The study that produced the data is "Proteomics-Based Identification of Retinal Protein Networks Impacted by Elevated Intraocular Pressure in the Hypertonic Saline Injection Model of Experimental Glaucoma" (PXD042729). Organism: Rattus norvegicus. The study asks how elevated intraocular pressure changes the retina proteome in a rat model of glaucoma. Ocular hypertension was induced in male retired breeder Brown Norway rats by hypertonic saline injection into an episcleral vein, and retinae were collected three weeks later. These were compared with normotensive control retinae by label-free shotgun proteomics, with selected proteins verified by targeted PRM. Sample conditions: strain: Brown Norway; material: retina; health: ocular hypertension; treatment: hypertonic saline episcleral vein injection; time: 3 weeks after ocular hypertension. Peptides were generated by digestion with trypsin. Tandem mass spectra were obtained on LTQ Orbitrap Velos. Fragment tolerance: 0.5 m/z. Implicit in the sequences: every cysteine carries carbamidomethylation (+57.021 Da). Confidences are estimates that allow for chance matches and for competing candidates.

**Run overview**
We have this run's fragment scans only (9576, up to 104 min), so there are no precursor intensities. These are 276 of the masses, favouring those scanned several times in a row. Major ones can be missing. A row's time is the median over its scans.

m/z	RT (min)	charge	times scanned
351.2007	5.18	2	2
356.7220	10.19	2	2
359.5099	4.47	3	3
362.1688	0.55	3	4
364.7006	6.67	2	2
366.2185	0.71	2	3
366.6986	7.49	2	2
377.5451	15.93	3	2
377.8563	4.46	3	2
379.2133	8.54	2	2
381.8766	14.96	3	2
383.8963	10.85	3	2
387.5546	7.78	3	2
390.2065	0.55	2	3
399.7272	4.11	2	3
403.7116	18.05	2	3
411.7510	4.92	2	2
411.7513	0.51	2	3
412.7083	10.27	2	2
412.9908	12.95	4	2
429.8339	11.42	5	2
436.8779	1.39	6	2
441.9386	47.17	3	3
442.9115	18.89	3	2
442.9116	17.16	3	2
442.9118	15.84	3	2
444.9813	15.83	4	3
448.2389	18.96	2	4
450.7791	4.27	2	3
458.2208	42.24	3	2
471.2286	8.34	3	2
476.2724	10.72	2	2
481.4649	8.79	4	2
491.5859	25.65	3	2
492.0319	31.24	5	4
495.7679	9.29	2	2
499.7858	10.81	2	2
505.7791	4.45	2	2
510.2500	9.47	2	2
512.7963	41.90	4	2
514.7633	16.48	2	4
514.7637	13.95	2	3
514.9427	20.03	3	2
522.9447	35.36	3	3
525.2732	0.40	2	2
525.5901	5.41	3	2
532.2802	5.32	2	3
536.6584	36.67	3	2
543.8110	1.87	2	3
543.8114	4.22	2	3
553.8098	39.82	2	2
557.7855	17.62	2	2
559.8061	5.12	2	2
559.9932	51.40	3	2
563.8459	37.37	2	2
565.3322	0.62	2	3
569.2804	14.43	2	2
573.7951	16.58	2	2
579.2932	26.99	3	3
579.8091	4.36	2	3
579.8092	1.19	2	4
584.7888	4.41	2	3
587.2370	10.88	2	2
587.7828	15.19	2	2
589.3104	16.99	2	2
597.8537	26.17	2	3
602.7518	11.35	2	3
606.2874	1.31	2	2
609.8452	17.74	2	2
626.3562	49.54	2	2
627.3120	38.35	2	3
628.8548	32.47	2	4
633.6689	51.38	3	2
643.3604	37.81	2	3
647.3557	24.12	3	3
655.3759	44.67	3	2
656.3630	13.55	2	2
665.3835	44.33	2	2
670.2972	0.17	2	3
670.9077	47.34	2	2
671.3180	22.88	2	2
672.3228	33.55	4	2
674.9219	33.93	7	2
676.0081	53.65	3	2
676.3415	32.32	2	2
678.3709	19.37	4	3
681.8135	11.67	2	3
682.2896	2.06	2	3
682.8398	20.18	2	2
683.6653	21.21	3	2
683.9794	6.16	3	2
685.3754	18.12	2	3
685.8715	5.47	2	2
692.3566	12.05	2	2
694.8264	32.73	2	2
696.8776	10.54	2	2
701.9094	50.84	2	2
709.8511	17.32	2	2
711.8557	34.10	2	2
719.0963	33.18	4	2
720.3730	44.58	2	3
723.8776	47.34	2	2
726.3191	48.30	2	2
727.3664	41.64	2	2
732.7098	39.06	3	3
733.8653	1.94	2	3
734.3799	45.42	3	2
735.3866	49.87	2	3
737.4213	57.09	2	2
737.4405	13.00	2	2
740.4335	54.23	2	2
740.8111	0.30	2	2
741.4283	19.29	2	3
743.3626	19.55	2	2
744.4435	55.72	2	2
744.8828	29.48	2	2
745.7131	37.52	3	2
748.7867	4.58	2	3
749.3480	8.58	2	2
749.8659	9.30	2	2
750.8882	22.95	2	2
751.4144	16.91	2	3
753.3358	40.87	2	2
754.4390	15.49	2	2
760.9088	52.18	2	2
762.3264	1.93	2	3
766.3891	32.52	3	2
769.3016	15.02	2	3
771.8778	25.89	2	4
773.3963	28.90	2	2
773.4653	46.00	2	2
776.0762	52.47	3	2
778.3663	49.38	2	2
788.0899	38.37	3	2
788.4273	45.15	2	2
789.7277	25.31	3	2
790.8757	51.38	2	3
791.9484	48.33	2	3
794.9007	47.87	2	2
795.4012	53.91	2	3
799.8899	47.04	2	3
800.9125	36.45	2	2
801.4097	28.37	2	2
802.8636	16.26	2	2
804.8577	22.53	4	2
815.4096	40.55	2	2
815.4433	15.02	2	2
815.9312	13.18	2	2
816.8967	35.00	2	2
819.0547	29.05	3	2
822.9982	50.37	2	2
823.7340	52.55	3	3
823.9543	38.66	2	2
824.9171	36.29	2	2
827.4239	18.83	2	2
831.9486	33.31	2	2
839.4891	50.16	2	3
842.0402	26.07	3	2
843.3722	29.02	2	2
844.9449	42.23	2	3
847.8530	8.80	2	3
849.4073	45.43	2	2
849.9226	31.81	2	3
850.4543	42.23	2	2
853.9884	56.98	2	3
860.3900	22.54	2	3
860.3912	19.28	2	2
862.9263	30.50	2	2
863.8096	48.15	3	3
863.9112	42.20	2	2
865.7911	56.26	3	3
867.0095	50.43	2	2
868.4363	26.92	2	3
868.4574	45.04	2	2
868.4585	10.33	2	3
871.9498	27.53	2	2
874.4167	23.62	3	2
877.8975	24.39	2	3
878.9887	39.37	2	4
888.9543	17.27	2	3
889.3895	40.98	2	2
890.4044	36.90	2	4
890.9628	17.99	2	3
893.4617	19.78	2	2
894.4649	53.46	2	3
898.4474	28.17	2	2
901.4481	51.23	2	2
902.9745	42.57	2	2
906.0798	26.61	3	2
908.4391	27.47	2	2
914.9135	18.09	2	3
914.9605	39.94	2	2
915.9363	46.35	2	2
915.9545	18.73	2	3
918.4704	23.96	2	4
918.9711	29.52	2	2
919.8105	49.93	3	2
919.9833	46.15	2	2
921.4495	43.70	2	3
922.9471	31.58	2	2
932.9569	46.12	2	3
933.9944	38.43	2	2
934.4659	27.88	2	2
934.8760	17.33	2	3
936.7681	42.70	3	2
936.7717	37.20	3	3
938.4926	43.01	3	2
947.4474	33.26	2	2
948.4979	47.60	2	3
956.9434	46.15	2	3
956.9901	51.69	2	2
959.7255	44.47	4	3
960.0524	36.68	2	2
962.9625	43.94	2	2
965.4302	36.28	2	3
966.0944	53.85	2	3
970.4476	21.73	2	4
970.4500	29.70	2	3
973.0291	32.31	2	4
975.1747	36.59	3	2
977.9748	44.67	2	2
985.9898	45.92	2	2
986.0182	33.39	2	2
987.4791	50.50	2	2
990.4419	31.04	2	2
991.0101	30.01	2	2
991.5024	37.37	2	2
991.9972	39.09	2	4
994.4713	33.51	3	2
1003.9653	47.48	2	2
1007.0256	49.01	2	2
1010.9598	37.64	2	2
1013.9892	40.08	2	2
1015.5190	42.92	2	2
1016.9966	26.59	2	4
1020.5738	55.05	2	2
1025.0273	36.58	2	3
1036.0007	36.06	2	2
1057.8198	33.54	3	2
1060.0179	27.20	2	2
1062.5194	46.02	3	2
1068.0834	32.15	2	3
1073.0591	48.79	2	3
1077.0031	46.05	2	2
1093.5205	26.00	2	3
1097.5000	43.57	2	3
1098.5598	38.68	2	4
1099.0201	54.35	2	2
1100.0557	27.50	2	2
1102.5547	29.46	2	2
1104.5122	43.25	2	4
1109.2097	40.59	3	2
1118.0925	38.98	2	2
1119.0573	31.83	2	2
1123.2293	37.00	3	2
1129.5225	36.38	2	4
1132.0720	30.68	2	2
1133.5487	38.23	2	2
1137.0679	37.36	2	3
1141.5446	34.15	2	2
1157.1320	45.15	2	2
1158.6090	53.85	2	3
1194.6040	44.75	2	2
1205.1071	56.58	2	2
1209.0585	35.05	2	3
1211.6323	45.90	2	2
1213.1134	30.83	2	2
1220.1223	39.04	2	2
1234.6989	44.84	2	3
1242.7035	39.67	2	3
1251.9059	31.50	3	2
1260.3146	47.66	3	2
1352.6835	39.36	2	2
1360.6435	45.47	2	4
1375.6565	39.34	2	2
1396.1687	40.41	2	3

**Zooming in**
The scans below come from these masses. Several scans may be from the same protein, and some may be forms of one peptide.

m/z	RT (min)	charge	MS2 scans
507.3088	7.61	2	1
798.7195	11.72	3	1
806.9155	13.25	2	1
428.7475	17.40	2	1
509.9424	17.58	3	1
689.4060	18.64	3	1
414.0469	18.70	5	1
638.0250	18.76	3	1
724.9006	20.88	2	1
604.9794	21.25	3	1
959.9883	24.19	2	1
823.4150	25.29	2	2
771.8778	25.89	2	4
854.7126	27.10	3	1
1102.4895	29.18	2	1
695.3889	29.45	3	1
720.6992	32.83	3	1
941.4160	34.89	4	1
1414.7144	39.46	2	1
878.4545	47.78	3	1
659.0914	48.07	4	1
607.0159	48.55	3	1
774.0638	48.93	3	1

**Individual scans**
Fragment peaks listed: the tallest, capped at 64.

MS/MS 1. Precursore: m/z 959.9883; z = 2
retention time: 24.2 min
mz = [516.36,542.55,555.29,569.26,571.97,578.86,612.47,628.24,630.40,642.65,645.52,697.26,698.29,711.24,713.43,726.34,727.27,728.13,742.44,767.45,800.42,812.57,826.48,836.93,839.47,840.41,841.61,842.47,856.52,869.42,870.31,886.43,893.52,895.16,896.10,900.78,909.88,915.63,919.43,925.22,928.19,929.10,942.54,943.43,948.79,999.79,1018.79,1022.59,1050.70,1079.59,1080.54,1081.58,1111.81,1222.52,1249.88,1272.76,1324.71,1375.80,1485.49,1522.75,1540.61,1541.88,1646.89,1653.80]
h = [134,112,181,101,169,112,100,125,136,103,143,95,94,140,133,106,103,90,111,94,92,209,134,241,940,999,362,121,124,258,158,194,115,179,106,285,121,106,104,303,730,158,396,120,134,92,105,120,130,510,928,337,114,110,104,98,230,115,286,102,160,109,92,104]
Assigned peaks: [(697.26, "y7"), (869.42, "y9"), (1079.59, "y11"), (1249.88, "y13"), (742.44, "y15^2"), (1540.61, "y16"), (839.47, "y17^2"), (840.41, "b8"), (1050.70, "b10"), (1222.52, "b12"), (1522.75, "y16-H2O"), (919.43, "b9-H2O"), (555.29, "a5"), (812.57, "a8"), (841.61, "b8 isotope"), (870.31, "y9 isotope")]
Possible identities: {"IQHGFSGIPITATGTM(+15.99)GSK": 0.90}
From: Inosine-5'-monophosphate dehydrogenase 1 (Impdh1, D3ZLZ7)

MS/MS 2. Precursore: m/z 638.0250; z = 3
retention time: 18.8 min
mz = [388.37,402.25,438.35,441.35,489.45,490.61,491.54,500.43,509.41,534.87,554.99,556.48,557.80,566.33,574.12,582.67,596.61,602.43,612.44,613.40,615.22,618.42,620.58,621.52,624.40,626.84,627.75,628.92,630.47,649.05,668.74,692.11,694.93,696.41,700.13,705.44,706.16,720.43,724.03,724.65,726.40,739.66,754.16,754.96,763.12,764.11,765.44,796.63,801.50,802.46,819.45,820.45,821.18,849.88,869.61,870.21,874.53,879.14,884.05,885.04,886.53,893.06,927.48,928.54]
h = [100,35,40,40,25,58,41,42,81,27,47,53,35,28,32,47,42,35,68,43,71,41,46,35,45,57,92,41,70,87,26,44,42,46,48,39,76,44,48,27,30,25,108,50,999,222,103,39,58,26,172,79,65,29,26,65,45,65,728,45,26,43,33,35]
Assigned peaks: [(388.37, "y3"), (801.50, "y8"), (649.05, "b13^2"), (763.12, "b15^2"), (819.45, "b16^2"), (754.16, "b15-H2O^2"), (802.46, "y8 isotope")]
Possible identities: {"RAIVVGERTEGGALDLQK": 0.99}
From: Retinol-binding protein 3 (Rbp3, G3V8Q4)

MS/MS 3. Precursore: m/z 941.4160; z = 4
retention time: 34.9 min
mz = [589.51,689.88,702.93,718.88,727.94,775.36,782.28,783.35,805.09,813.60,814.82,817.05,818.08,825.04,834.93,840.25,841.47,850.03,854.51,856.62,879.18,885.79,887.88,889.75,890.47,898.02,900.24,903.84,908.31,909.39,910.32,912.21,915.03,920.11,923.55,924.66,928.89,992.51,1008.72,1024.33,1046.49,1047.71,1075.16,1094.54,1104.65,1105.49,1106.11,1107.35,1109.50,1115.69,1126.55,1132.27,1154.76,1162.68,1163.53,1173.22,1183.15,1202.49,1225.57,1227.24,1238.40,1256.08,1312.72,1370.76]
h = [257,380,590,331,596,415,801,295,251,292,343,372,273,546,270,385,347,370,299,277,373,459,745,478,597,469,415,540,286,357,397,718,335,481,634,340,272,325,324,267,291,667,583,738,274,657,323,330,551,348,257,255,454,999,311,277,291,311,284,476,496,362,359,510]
Assigned peaks: [(1104.65, "y9"), (1047.71, "y17^2"), (1162.68, "y19^2"), (1312.72, "y23^2"), (834.93, "b18^2"), (992.51, "b20^2")]
Possible identities: {"ASAGHAVSITQDDGGADDWETDPDFVNDVSEKEQR selected as M+1": 0.25, "ASAGHAVSITQDDGGADDWETDPDFVN(+0.98)DVSEKEQR": 0.20, "ASAGHAVSITQDDGGADDWETDPDFVNDVSEKEQ(+0.98)R": 0.10, "another sequence or form": 0.45}
From: Src substrate cortactin (Cttn, Q66HL2), if the peptide is right

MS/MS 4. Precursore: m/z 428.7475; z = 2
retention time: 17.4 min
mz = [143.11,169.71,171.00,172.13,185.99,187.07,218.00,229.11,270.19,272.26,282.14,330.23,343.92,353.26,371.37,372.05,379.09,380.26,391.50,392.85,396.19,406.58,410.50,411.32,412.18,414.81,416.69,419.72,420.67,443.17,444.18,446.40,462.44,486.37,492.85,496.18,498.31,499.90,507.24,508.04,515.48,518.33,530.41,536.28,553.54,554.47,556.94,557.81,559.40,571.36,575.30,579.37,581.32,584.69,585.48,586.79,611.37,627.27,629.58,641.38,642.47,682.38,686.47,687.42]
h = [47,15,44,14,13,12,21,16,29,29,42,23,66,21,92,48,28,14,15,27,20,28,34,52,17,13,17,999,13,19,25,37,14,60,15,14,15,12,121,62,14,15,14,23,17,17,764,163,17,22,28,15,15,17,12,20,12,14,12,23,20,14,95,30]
Assigned peaks: no assignments
Possible identities: no peptide assigned

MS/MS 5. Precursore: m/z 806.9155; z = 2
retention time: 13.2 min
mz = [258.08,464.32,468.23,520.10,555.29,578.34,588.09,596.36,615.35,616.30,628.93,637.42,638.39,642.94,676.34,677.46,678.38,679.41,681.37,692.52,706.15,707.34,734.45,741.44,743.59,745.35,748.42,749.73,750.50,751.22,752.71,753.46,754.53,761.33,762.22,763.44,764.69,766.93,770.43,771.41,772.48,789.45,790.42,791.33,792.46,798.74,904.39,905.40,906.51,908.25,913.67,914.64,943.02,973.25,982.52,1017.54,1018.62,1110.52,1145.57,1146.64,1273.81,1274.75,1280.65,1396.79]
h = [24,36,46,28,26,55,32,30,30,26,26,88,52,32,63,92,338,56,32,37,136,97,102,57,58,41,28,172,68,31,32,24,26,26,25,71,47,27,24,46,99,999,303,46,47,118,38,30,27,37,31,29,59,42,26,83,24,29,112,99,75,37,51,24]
Assigned peaks: [(904.39, "y9"), (1017.54, "y10"), (1145.57, "y11"), (1273.81, "y12"), (637.42, "y12^2"), (706.15, "y13^2"), (749.73, "y14^2"), (468.23, "b4"), (596.36, "b5"), (982.52, "b8"), (1110.52, "b10"), (1280.65, "b12"), (258.08, "y2-H2O"), (578.34, "b5-H2O"), (692.52, "b6-NH3"), (681.37, "a6"), (798.74, "prec-NH3^2"), (1018.62, "y10 isotope"), (1146.64, "y11 isotope"), (1274.75, "y12 isotope")]
Possible identities: {"DSHKQLLCGAAVGTR": 0.99}
From: Inosine-5'-monophosphate dehydrogenase 1 (Impdh1, D3ZLZ7)

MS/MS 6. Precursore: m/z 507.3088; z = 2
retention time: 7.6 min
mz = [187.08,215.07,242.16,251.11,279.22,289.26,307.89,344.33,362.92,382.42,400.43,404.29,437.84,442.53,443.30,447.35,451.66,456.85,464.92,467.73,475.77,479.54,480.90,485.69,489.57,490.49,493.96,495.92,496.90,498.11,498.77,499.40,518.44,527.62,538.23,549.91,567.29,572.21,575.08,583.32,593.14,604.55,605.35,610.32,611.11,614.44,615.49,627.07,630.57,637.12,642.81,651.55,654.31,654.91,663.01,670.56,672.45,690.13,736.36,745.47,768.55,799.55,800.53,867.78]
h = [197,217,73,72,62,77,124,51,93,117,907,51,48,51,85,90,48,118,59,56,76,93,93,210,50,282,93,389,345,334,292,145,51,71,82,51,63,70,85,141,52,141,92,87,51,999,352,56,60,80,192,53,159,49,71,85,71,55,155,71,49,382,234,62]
Assigned peaks: [(404.29, "y3"), (614.44, "y5"), (307.89, "y5^2"), (799.55, "y7"), (456.85, "y8^2"), (215.07, "b2"), (610.32, "b6"), (187.08, "a2"), (400.43, "y7^2 or b4"), (615.49, "y5 isotope"), (800.53, "y7 isotope")]
Possible identities: {"TLGQPIKTR": 0.95}
From: Heat shock 70 kDa protein 4 (Hspa4, O88600)

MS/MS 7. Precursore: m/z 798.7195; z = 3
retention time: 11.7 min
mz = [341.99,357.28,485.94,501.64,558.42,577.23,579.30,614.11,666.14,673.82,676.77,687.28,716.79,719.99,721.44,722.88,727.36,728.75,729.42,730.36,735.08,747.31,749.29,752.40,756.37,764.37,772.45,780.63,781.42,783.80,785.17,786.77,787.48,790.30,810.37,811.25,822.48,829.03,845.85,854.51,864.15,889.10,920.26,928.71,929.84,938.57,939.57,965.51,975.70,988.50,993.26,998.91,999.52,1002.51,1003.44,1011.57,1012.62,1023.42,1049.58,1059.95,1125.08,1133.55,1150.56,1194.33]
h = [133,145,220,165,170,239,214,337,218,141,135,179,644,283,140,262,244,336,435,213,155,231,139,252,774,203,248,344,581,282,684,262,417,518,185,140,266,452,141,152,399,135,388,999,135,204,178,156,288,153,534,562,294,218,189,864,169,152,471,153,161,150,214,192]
Assigned peaks: [(558.42, "y5"), (687.28, "y6"), (728.75, "y13^2"), (864.15, "y16^2"), (928.71, "y17^2"), (993.26, "y18^2"), (1049.58, "y19^2"), (810.37, "b8"), (1150.56, "b11"), (854.51, "b16^2"), (1011.57, "b19^2"), (1059.95, "b20^2"), (721.44, "b7-H2O"), (1002.51, "b19-H2O^2"), (938.57, "b9 or b18-H2O^2")]
Possible identities: {"(-17.03)-QGKLEEAAKPDEQGQDEGKPEK": 0.99}
From: Transcription elongation factor A like 3 (Tceal6, M0RBL8)

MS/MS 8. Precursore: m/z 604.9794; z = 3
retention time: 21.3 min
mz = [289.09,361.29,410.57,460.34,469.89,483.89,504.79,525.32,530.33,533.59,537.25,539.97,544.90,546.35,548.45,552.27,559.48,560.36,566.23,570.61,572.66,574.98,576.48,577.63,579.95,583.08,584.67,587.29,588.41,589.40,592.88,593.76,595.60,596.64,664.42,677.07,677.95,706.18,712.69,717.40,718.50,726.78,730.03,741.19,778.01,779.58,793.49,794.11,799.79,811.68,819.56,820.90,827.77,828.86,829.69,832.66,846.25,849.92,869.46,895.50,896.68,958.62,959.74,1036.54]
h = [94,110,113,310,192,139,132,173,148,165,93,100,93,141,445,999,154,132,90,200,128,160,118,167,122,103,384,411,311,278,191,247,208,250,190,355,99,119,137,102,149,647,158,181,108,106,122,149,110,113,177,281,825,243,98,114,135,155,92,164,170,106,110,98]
Assigned peaks: [(361.29, "y3"), (460.34, "y4"), (717.40, "y6"), (846.25, "y7"), (544.90, "y9^2"), (827.77, "y15^2"), (552.27, "y15^3"), (566.23, "b6"), (483.89, "b10^2"), (548.45, "b11^2"), (677.07, "b13^2"), (726.78, "b14^2"), (819.56, "b16^2")]
Possible identities: {"SAGPPRTGELEQEVVSR selected as M+1": 0.99}
From: a variant or close relative of Drebrin-like protein (Dbnl, Q9JHL4)

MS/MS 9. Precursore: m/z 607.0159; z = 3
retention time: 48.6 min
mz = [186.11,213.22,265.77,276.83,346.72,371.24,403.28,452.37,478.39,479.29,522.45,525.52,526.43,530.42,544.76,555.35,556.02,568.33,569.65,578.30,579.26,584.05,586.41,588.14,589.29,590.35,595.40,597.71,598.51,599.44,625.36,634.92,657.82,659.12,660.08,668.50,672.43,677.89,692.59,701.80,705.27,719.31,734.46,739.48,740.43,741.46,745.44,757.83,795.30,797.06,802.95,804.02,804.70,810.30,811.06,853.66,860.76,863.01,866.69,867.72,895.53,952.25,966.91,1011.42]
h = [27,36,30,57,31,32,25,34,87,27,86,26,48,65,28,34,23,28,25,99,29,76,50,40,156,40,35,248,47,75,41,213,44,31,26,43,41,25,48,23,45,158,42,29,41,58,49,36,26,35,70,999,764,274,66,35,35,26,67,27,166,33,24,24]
Assigned peaks: [(478.39, "y4"), (625.36, "y5"), (740.43, "y6"), (555.35, "y9^2"), (668.50, "y11^2"), (719.31, "y12^2"), (804.02, "y14^2"), (213.22, "b2"), (597.71, "b11^2"), (589.29, "b11-H2O^2 or b11-NH3^2"), (479.29, "y4 isotope")]
Possible identities: {"VLGLTLLQKLDFPSM(+15.99)K": 0.99}
From: Lactoylglutathione lyase (Glo1, Q6P7Q4)

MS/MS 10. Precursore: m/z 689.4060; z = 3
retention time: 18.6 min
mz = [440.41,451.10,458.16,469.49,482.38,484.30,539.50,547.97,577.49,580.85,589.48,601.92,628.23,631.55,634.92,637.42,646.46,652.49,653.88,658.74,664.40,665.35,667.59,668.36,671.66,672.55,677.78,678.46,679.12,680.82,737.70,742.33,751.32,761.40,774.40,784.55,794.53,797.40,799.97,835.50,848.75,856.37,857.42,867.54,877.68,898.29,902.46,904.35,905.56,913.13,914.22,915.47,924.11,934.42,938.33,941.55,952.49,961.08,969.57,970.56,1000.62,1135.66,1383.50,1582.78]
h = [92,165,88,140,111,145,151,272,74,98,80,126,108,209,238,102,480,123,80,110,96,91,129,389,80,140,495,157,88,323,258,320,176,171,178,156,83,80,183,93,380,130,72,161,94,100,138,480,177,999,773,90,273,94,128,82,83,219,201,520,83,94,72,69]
Assigned peaks: [(469.49, "y4"), (797.40, "y7"), (547.97, "y10^2"), (628.23, "y11^2"), (1582.78, "y14"), (848.75, "y15^2"), (913.13, "y16^2"), (484.30, "b4"), (794.53, "b7-H2O")]
Possible identities: {"IKELTNICSPIISKPKPK": 0.90}
From: Heat shock 70 kDa protein 4 (Hspa4, O88600)

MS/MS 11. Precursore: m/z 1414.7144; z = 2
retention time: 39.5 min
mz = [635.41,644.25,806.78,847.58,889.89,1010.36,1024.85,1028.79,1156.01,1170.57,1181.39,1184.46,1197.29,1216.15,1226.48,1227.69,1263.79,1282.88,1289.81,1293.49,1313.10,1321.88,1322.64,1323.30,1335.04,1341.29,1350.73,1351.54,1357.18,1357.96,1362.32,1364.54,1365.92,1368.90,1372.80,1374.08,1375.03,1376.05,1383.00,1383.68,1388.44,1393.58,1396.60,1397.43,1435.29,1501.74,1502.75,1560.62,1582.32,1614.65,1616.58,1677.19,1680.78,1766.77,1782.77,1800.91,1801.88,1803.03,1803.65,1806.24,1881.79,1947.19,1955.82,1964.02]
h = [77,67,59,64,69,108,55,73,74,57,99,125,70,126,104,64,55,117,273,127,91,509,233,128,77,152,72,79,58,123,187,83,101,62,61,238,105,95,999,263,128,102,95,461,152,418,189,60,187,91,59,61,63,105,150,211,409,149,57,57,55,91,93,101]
Assigned peaks: [(1501.74, "y15"), (1800.91, "y18"), (1964.02, "y19"), (1156.01, "y22^2"), (1321.88, "y25^2"), (1362.32, "y26-H2O^2"), (847.58, "b8-H2O"), (1010.36, "b9-H2O"), (1766.77, "b17-H2O"), (1184.46, "a11"), (1502.75, "y15 isotope")]
Possible identities: {"SVPM(+15.99)STVFYPSDGVATEKAVELAANTK": 0.90}
From: Transketolase (Tkt, P50137)

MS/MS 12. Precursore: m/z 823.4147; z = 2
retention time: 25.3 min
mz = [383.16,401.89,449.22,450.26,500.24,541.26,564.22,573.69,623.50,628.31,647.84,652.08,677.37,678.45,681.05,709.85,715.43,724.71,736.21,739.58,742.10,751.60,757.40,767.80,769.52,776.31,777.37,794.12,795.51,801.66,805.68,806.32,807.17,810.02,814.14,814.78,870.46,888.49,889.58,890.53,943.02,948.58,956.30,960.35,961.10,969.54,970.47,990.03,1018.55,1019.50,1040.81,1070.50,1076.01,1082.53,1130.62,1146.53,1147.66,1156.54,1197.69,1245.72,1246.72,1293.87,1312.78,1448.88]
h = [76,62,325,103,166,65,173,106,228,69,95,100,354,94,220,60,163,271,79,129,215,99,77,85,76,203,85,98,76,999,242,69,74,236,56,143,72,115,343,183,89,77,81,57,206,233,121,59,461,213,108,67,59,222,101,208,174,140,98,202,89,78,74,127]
Assigned peaks: [(449.22, "y3"), (564.22, "y4"), (677.37, "y5"), (776.31, "y6"), (889.58, "y7"), (1018.55, "y8"), (1146.53, "y9"), (1245.72, "y10"), (623.50, "y10^2"), (681.05, "y11^2"), (500.24, "b5"), (628.31, "b6"), (757.40, "b7"), (870.46, "b8"), (969.54, "b9"), (1082.53, "b10"), (1197.69, "b11"), (383.16, "b4-H2O"), (450.26, "y3 isotope"), (678.45, "y5 isotope"), (777.37, "y6 isotope"), (890.53, "y7 isotope"), (970.47, "b9 isotope"), (1019.50, "y8 isotope"), (1147.66, "y9 isotope"), (1246.72, "y10 isotope")]
Possible identities: {"TPSDVKELVLDNCR": 0.99}
From: Acidic leucine-rich nuclear phosphoprotein 32 family member A (Anp32a, P49911)

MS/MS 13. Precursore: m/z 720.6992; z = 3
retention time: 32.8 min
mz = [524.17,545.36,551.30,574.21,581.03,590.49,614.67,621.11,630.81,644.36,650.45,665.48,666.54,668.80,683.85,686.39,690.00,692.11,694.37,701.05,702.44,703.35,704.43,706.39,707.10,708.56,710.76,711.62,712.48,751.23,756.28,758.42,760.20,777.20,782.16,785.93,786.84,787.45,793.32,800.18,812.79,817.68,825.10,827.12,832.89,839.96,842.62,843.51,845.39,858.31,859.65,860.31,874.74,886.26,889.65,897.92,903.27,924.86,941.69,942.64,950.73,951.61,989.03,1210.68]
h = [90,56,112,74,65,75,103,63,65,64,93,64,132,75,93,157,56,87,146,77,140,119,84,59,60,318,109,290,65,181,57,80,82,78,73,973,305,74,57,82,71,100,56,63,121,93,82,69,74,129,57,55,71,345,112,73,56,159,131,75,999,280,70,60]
Assigned peaks: [(614.67, "y10^2"), (650.45, "y11^2"), (701.05, "y12^2"), (524.17, "b10^2"), (710.76, "b13^2"), (886.26, "b16^2"), (941.69, "b17-H2O^2 or y17-H2O^2"), (950.73, "y17^2 or b17^2")]
Possible identities: {"IFSSLVLTADVCNVDHQNK": 0.90}
From: Ankrd15 protein (Kank1, Q3B7V4)

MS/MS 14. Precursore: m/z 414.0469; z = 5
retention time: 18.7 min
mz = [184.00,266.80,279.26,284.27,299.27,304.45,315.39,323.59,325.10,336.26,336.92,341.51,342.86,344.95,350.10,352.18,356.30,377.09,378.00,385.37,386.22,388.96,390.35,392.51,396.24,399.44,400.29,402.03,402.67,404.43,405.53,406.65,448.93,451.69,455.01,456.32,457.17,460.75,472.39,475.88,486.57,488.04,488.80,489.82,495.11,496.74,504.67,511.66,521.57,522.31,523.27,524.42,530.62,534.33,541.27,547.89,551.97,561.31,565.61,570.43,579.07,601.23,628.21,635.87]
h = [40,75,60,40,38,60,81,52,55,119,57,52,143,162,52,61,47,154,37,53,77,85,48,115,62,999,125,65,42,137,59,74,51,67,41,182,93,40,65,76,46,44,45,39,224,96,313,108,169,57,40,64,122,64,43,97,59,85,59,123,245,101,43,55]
Assigned peaks: [(342.86, "y6^2"), (399.44, "y7^2"), (504.67, "y9^2"), (547.89, "y10^2"), (530.62, "b9^2"), (579.07, "b10^2")]
Possible identities: {"IKELTNICSPIISKPKPK": 0.95}
From: Heat shock 70 kDa protein 4 (Hspa4, O88600)

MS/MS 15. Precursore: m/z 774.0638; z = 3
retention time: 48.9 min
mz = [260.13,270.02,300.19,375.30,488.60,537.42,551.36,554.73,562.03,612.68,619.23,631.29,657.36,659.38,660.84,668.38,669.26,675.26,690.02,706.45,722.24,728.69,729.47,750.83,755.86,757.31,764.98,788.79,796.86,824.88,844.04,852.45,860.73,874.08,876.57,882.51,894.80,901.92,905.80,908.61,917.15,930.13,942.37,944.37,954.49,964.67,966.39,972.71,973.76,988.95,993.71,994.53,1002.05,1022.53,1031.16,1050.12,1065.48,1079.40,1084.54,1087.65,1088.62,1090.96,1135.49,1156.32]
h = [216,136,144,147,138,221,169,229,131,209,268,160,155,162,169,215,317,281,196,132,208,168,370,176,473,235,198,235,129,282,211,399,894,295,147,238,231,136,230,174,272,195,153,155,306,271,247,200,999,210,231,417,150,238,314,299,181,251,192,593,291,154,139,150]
Assigned peaks: [(260.13, "y2"), (375.30, "y3"), (729.47, "y6"), (1084.54, "y9"), (994.53, "b10"), (675.26, "b13^2"), (860.73, "b16^2"), (917.15, "b17^2"), (973.76, "b18^2"), (1031.16, "b19^2"), (1087.65, "b20^2"), (954.49, "y8-NH3"), (964.67, "b18-H2O^2")]
Possible identities: {"N(+0.98)GGHEADAQILELNQQLLDLK": 0.90, "NGGHEADAQ(+0.98)ILELNQQLLDLK": 0.05}
Too few site-determining ions to place the modification firmly.
From: Microtubule-associated protein RP/EB family member 3 (Mapre3, Q5XIT1)

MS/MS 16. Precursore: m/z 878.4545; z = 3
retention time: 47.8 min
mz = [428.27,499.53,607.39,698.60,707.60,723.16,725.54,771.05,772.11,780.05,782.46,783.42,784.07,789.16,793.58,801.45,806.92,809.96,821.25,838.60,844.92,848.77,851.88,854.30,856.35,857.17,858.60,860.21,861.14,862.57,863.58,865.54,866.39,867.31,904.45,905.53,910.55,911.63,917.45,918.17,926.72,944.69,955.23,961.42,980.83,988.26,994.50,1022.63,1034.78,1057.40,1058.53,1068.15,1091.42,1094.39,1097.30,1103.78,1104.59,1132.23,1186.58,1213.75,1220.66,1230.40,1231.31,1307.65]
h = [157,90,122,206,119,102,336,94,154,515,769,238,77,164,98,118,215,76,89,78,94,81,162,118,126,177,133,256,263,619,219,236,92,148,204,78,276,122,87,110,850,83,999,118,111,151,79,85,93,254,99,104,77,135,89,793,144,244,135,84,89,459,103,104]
Assigned peaks: [(428.27, "y4"), (725.54, "y7"), (782.46, "y8"), (910.55, "y9"), (1220.66, "y11"), (1307.65, "y12"), (865.54, "y16^2"), (904.45, "b10"), (1213.75, "b13"), (607.39, "b13^2"), (707.60, "b15^2"), (789.16, "b16^2"), (862.57, "b17^2"), (926.72, "b18^2"), (955.23, "b19^2"), (1068.15, "b21^2"), (1103.78, "b22^2"), (1132.23, "b23^2"), (1230.40, "b25^2"), (698.60, "b15-H2O^2"), (780.05, "b16-H2O^2"), (783.42, "y8 isotope"), (905.53, "b10 isotope"), (911.63, "y9 isotope")]
Possible identities: {"HNPGGPSSAVPLVLSYFQGPEAGPVR": 0.99}
From: Retinol-binding protein 3 (Rbp3, G3V8Q4)

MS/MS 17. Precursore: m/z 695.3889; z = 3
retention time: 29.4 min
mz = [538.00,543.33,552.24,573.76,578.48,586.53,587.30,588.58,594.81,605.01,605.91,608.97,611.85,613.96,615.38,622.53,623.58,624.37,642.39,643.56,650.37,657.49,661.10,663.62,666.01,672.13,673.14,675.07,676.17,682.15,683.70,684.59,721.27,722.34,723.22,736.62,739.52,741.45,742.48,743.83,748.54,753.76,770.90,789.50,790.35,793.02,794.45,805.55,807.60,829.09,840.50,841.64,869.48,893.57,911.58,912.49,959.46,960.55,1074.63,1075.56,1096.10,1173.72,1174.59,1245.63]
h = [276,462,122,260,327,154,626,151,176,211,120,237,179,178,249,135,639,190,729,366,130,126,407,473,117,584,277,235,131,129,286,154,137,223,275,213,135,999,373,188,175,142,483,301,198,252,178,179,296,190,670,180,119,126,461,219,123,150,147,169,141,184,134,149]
Assigned peaks: [(543.33, "y5"), (642.39, "y6"), (741.45, "y7"), (840.50, "y8"), (911.58, "y9"), (829.09, "y16^2"), (789.50, "b7"), (959.46, "b9"), (538.00, "b10^2"), (587.30, "b11^2"), (672.13, "b13^2"), (722.34, "b14^2"), (893.57, "y9-H2O"), (578.48, "b11-H2O^2"), (613.96, "b12-H2O^2"), (643.56, "y6 isotope"), (742.48, "y7 isotope"), (790.35, "b7 isotope"), (841.64, "y8 isotope"), (912.49, "y9 isotope")]
Possible identities: {"GVDRTPYLGDVAVVVNPGKK": 0.90}
From: Dihydropyrimidinase-related protein 5 (Dpysl5, Q9JHU0)

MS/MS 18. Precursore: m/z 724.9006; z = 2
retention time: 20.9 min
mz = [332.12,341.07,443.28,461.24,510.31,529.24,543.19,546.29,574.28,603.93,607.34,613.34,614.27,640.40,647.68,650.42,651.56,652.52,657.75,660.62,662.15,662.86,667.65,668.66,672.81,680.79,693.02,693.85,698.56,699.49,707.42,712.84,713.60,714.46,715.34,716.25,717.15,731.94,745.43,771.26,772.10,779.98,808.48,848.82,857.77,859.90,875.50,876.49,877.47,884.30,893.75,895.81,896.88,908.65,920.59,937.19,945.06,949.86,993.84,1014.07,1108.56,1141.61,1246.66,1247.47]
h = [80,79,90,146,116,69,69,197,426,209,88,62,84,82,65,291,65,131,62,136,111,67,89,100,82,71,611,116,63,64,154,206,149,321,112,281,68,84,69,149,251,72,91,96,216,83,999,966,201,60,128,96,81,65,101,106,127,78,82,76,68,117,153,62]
Assigned peaks: [(341.07, "y3"), (650.42, "y6"), (875.50, "y8"), (603.93, "y11^2"), (668.66, "y12^2"), (461.24, "b4"), (574.28, "b5"), (1108.56, "b10"), (443.28, "b4-H2O"), (546.29, "a5"), (651.56, "y6 isotope")]
Possible identities: {"LEM(+15.99)ALPQPVLHGK": 0.99}
From: Cyclic nucleotide-gated channel beta-1 (Cngb1, A0A8I5ZN27)

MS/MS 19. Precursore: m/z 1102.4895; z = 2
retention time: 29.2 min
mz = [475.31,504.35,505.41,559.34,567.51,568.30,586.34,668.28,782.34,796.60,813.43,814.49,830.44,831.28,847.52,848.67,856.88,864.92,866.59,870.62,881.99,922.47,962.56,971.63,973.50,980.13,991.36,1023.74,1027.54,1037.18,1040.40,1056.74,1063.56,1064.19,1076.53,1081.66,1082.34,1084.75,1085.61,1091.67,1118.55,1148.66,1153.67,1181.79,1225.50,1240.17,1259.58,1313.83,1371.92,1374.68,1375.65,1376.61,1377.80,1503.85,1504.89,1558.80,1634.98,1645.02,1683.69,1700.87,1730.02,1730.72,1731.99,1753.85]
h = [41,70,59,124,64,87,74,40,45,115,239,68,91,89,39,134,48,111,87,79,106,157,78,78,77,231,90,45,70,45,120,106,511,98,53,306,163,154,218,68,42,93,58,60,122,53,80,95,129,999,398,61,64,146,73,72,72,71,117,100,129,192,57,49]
Assigned peaks: [(504.35, "y4"), (847.52, "y7"), (962.56, "y8"), (1091.67, "y9"), (1148.66, "y10"), (1374.68, "y12"), (1503.85, "y13"), (1730.02, "y15"), (922.47, "y16^2"), (475.31, "b4"), (830.44, "b7"), (1056.74, "b9"), (1700.87, "b15"), (1259.58, "y11-H2O"), (813.43, "b7-NH3"), (1683.69, "b15-NH3"), (1085.61, "a10"), (814.49, "b7-NH3 isotope"), (1375.65, "y12 isotope"), (1504.89, "y13 isotope")]
Possible identities: {"VFNNPEEPEGEDEDVSLER": 0.99}
From: ATP-binding cassette, subfamily A (ABC1), member 8a (Abca8a, D3ZCF8)

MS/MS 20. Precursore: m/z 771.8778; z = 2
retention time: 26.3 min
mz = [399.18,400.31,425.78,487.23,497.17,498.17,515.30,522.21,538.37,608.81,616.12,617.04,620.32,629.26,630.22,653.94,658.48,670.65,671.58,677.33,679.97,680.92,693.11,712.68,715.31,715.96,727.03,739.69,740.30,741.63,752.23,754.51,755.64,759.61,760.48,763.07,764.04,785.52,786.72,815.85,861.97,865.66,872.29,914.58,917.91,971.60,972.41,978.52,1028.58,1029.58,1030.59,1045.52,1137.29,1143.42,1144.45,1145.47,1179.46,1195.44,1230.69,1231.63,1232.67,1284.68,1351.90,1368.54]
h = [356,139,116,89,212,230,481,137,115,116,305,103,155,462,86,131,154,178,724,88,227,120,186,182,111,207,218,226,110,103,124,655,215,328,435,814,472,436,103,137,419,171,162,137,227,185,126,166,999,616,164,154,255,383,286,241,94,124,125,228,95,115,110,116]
Assigned peaks: [(914.58, "y8"), (1045.52, "y9"), (498.17, "b5"), (629.26, "b6"), (1368.54, "b13"), (616.12, "y11^2 or b12^2"), (1231.63, "y11 or b12"), (763.07, "prec-H2O^2"), (630.22, "b6 isotope")]
Possible identities: {"(-17.03)-QVTGEMTPPLHGHR": 0.90}
From: Roundabout homolog 3 (Robo3, A0A8I6AJI9)

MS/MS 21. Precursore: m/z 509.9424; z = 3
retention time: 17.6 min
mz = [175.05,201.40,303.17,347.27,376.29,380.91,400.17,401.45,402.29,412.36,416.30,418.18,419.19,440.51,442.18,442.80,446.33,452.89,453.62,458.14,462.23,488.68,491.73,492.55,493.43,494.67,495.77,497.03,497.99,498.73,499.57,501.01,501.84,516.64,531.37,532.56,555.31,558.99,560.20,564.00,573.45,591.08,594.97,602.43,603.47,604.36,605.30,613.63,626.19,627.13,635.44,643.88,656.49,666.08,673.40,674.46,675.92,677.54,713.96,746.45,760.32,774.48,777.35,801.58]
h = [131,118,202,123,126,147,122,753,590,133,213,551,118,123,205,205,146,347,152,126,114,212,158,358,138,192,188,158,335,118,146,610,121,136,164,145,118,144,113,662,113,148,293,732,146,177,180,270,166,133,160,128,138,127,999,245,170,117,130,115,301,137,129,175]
Assigned peaks: [(175.05, "y1"), (303.17, "y2"), (531.37, "y4"), (760.32, "y6"), (380.91, "y6^2"), (494.67, "y8^2"), (558.99, "y9^2"), (643.88, "y11^2"), (412.36, "b4"), (442.18, "b8^2"), (499.57, "b9^2"), (564.00, "b10^2"), (613.63, "b11^2"), (677.54, "b12^2")]
Possible identities: {"IKGIQEVDNEVQR": 0.99}
From: ATP-binding cassette, subfamily A (ABC1), member 8a (Abca8a, D3ZCF8)

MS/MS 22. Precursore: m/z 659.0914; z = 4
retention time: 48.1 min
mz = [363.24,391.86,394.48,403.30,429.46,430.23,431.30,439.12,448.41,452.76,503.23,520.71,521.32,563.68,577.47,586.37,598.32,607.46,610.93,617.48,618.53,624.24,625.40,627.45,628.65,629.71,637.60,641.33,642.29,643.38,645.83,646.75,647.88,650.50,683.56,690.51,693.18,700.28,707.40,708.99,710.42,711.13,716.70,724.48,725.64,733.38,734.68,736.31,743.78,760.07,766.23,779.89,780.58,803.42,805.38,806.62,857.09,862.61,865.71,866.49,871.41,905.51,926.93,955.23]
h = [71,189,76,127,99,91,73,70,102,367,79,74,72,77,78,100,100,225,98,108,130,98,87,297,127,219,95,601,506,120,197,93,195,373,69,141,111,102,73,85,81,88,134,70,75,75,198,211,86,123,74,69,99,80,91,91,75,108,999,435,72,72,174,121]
The same neutral mass as scan 16, in a different charge state and at about the same time. The peaks in common include scan 16's b13^2, b17^2, b19^2 and y16^2.
Assigned peaks: [(363.24, "y7^2"), (391.86, "y8^2"), (610.93, "y11^2"), (711.13, "y13^2"), (865.71, "y16^2"), (805.38, "b9"), (403.30, "b9^2"), (452.76, "b10^2"), (607.46, "b13^2"), (862.61, "b17^2"), (955.23, "b19^2")]
Possible identities: {"HNPGGPSSAVPLVLSYFQGPEAGPVR": 0.90}
From: Retinol-binding protein 3 (Rbp3, G3V8Q4)

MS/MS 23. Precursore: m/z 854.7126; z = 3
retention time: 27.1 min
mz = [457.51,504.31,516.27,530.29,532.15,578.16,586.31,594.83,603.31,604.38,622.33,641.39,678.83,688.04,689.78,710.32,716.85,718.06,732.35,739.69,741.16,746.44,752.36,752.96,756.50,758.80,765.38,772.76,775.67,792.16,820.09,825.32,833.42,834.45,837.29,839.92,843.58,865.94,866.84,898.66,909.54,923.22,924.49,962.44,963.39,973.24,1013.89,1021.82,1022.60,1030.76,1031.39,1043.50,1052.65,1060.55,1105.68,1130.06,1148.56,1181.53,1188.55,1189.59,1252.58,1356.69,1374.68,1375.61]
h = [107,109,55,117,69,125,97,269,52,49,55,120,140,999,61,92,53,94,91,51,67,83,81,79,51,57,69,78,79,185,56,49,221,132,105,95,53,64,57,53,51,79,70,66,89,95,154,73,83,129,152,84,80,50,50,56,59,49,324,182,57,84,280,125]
Against scan 19, this peptide measures about 358.15 Da heavier. Shared peaks include scan 19's y4, y8, y10 and y12. Moved by the same mass: scan 19's b4 to 833.42 (b7 here), b7 to 1188.55 (b10 here).
Assigned peaks: [(504.31, "y4"), (603.31, "y5"), (962.44, "y8"), (1148.56, "y10"), (1374.68, "y12"), (688.04, "y12^2"), (752.36, "y13^2"), (833.42, "b7"), (530.29, "b9^2"), (1188.55, "b10"), (594.83, "b10^2"), (1130.06, "b20^2"), (586.31, "y5-NH3"), (678.83, "y12-H2O^2"), (834.45, "b7 isotope"), (1189.59, "b10 isotope"), (1375.61, "y12 isotope")]
Possible identities: {"SDRVFNNPEEPEGEDEDVSLER": 0.90}
From: ATP-binding cassette, subfamily A (ABC1), member 8a (Abca8a, D3ZCF8)

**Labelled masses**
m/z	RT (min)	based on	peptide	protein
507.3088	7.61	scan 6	TLGQPIKTR	Hspa4
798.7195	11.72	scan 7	(-17.03)-QGKLEEAAKPDEQGQDEGKPEK	Tceal6
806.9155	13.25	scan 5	DSHKQLLCGAAVGTR	Impdh1
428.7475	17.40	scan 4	not assigned	-
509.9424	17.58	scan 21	IKGIQEVDNEVQR	Abca8a
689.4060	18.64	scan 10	IKELTNICSPIISKPKPK	Hspa4
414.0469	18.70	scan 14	IKELTNICSPIISKPKPK	Hspa4
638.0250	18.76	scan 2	RAIVVGERTEGGALDLQK	Rbp3
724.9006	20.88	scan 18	LEM(+15.99)ALPQPVLHGK	Cngb1
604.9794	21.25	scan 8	SAGPPRTGELEQEVVSR selected as M+1	a variant or close relative of Dbnl
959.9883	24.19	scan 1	IQHGFSGIPITATGTM(+15.99)GSK	Impdh1
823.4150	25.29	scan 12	TPSDVKELVLDNCR	Anp32a
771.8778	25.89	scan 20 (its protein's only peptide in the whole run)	(-17.03)-QVTGEMTPPLHGHR	Robo3 (rests on one peptide)
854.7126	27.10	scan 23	SDRVFNNPEEPEGEDEDVSLER	Abca8a
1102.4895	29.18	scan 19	VFNNPEEPEGEDEDVSLER	Abca8a
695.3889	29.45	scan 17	GVDRTPYLGDVAVVVNPGKK	Dpysl5
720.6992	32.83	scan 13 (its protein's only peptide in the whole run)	IFSSLVLTADVCNVDHQNK	Kank1 (rests on one peptide)
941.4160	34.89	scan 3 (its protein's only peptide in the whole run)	ASAGHAVSITQDDGGADDWETDPDFVNDVSEKEQR selected as M+1 (only a guess)	Cttn, if the peptide is right (rests on one peptide)
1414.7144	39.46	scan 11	SVPM(+15.99)STVFYPSDGVATEKAVELAANTK	Tkt
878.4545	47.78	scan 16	HNPGGPSSAVPLVLSYFQGPEAGPVR	Rbp3
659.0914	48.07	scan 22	HNPGGPSSAVPLVLSYFQGPEAGPVR	Rbp3
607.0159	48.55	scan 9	VLGLTLLQKLDFPSM(+15.99)K	Glo1
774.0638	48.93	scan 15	N(+0.98)GGHEADAQILELNQQLLDLK (site uncertain)	Mapre3

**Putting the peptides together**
- Scans 1 and 5: 2 peptides of Inosine-5'-monophosphate dehydrogenase 1 (Impdh1, D3ZLZ7). These scans cover residues 135-153 and 239-253 of its 514 residues.
- Scans 2, 16 and 22: 2 peptides of Retinol-binding protein 3 (Rbp3, G3V8Q4). These scans cover residues 251-268 and 478-503 of its 1234 residues.
- Scans 6, 10 and 14: 2 peptides of Heat shock 70 kDa protein 4 (Hspa4, O88600). These scans cover residues 680-688 and 772-789 of its 840 residues.
- Scans 19, 21 and 23: 3 peptides of ATP-binding cassette, subfamily A (ABC1), member 8a (Abca8a, D3ZCF8). These scans cover residues 591-603 and 1244-1265 of its 1624 residues.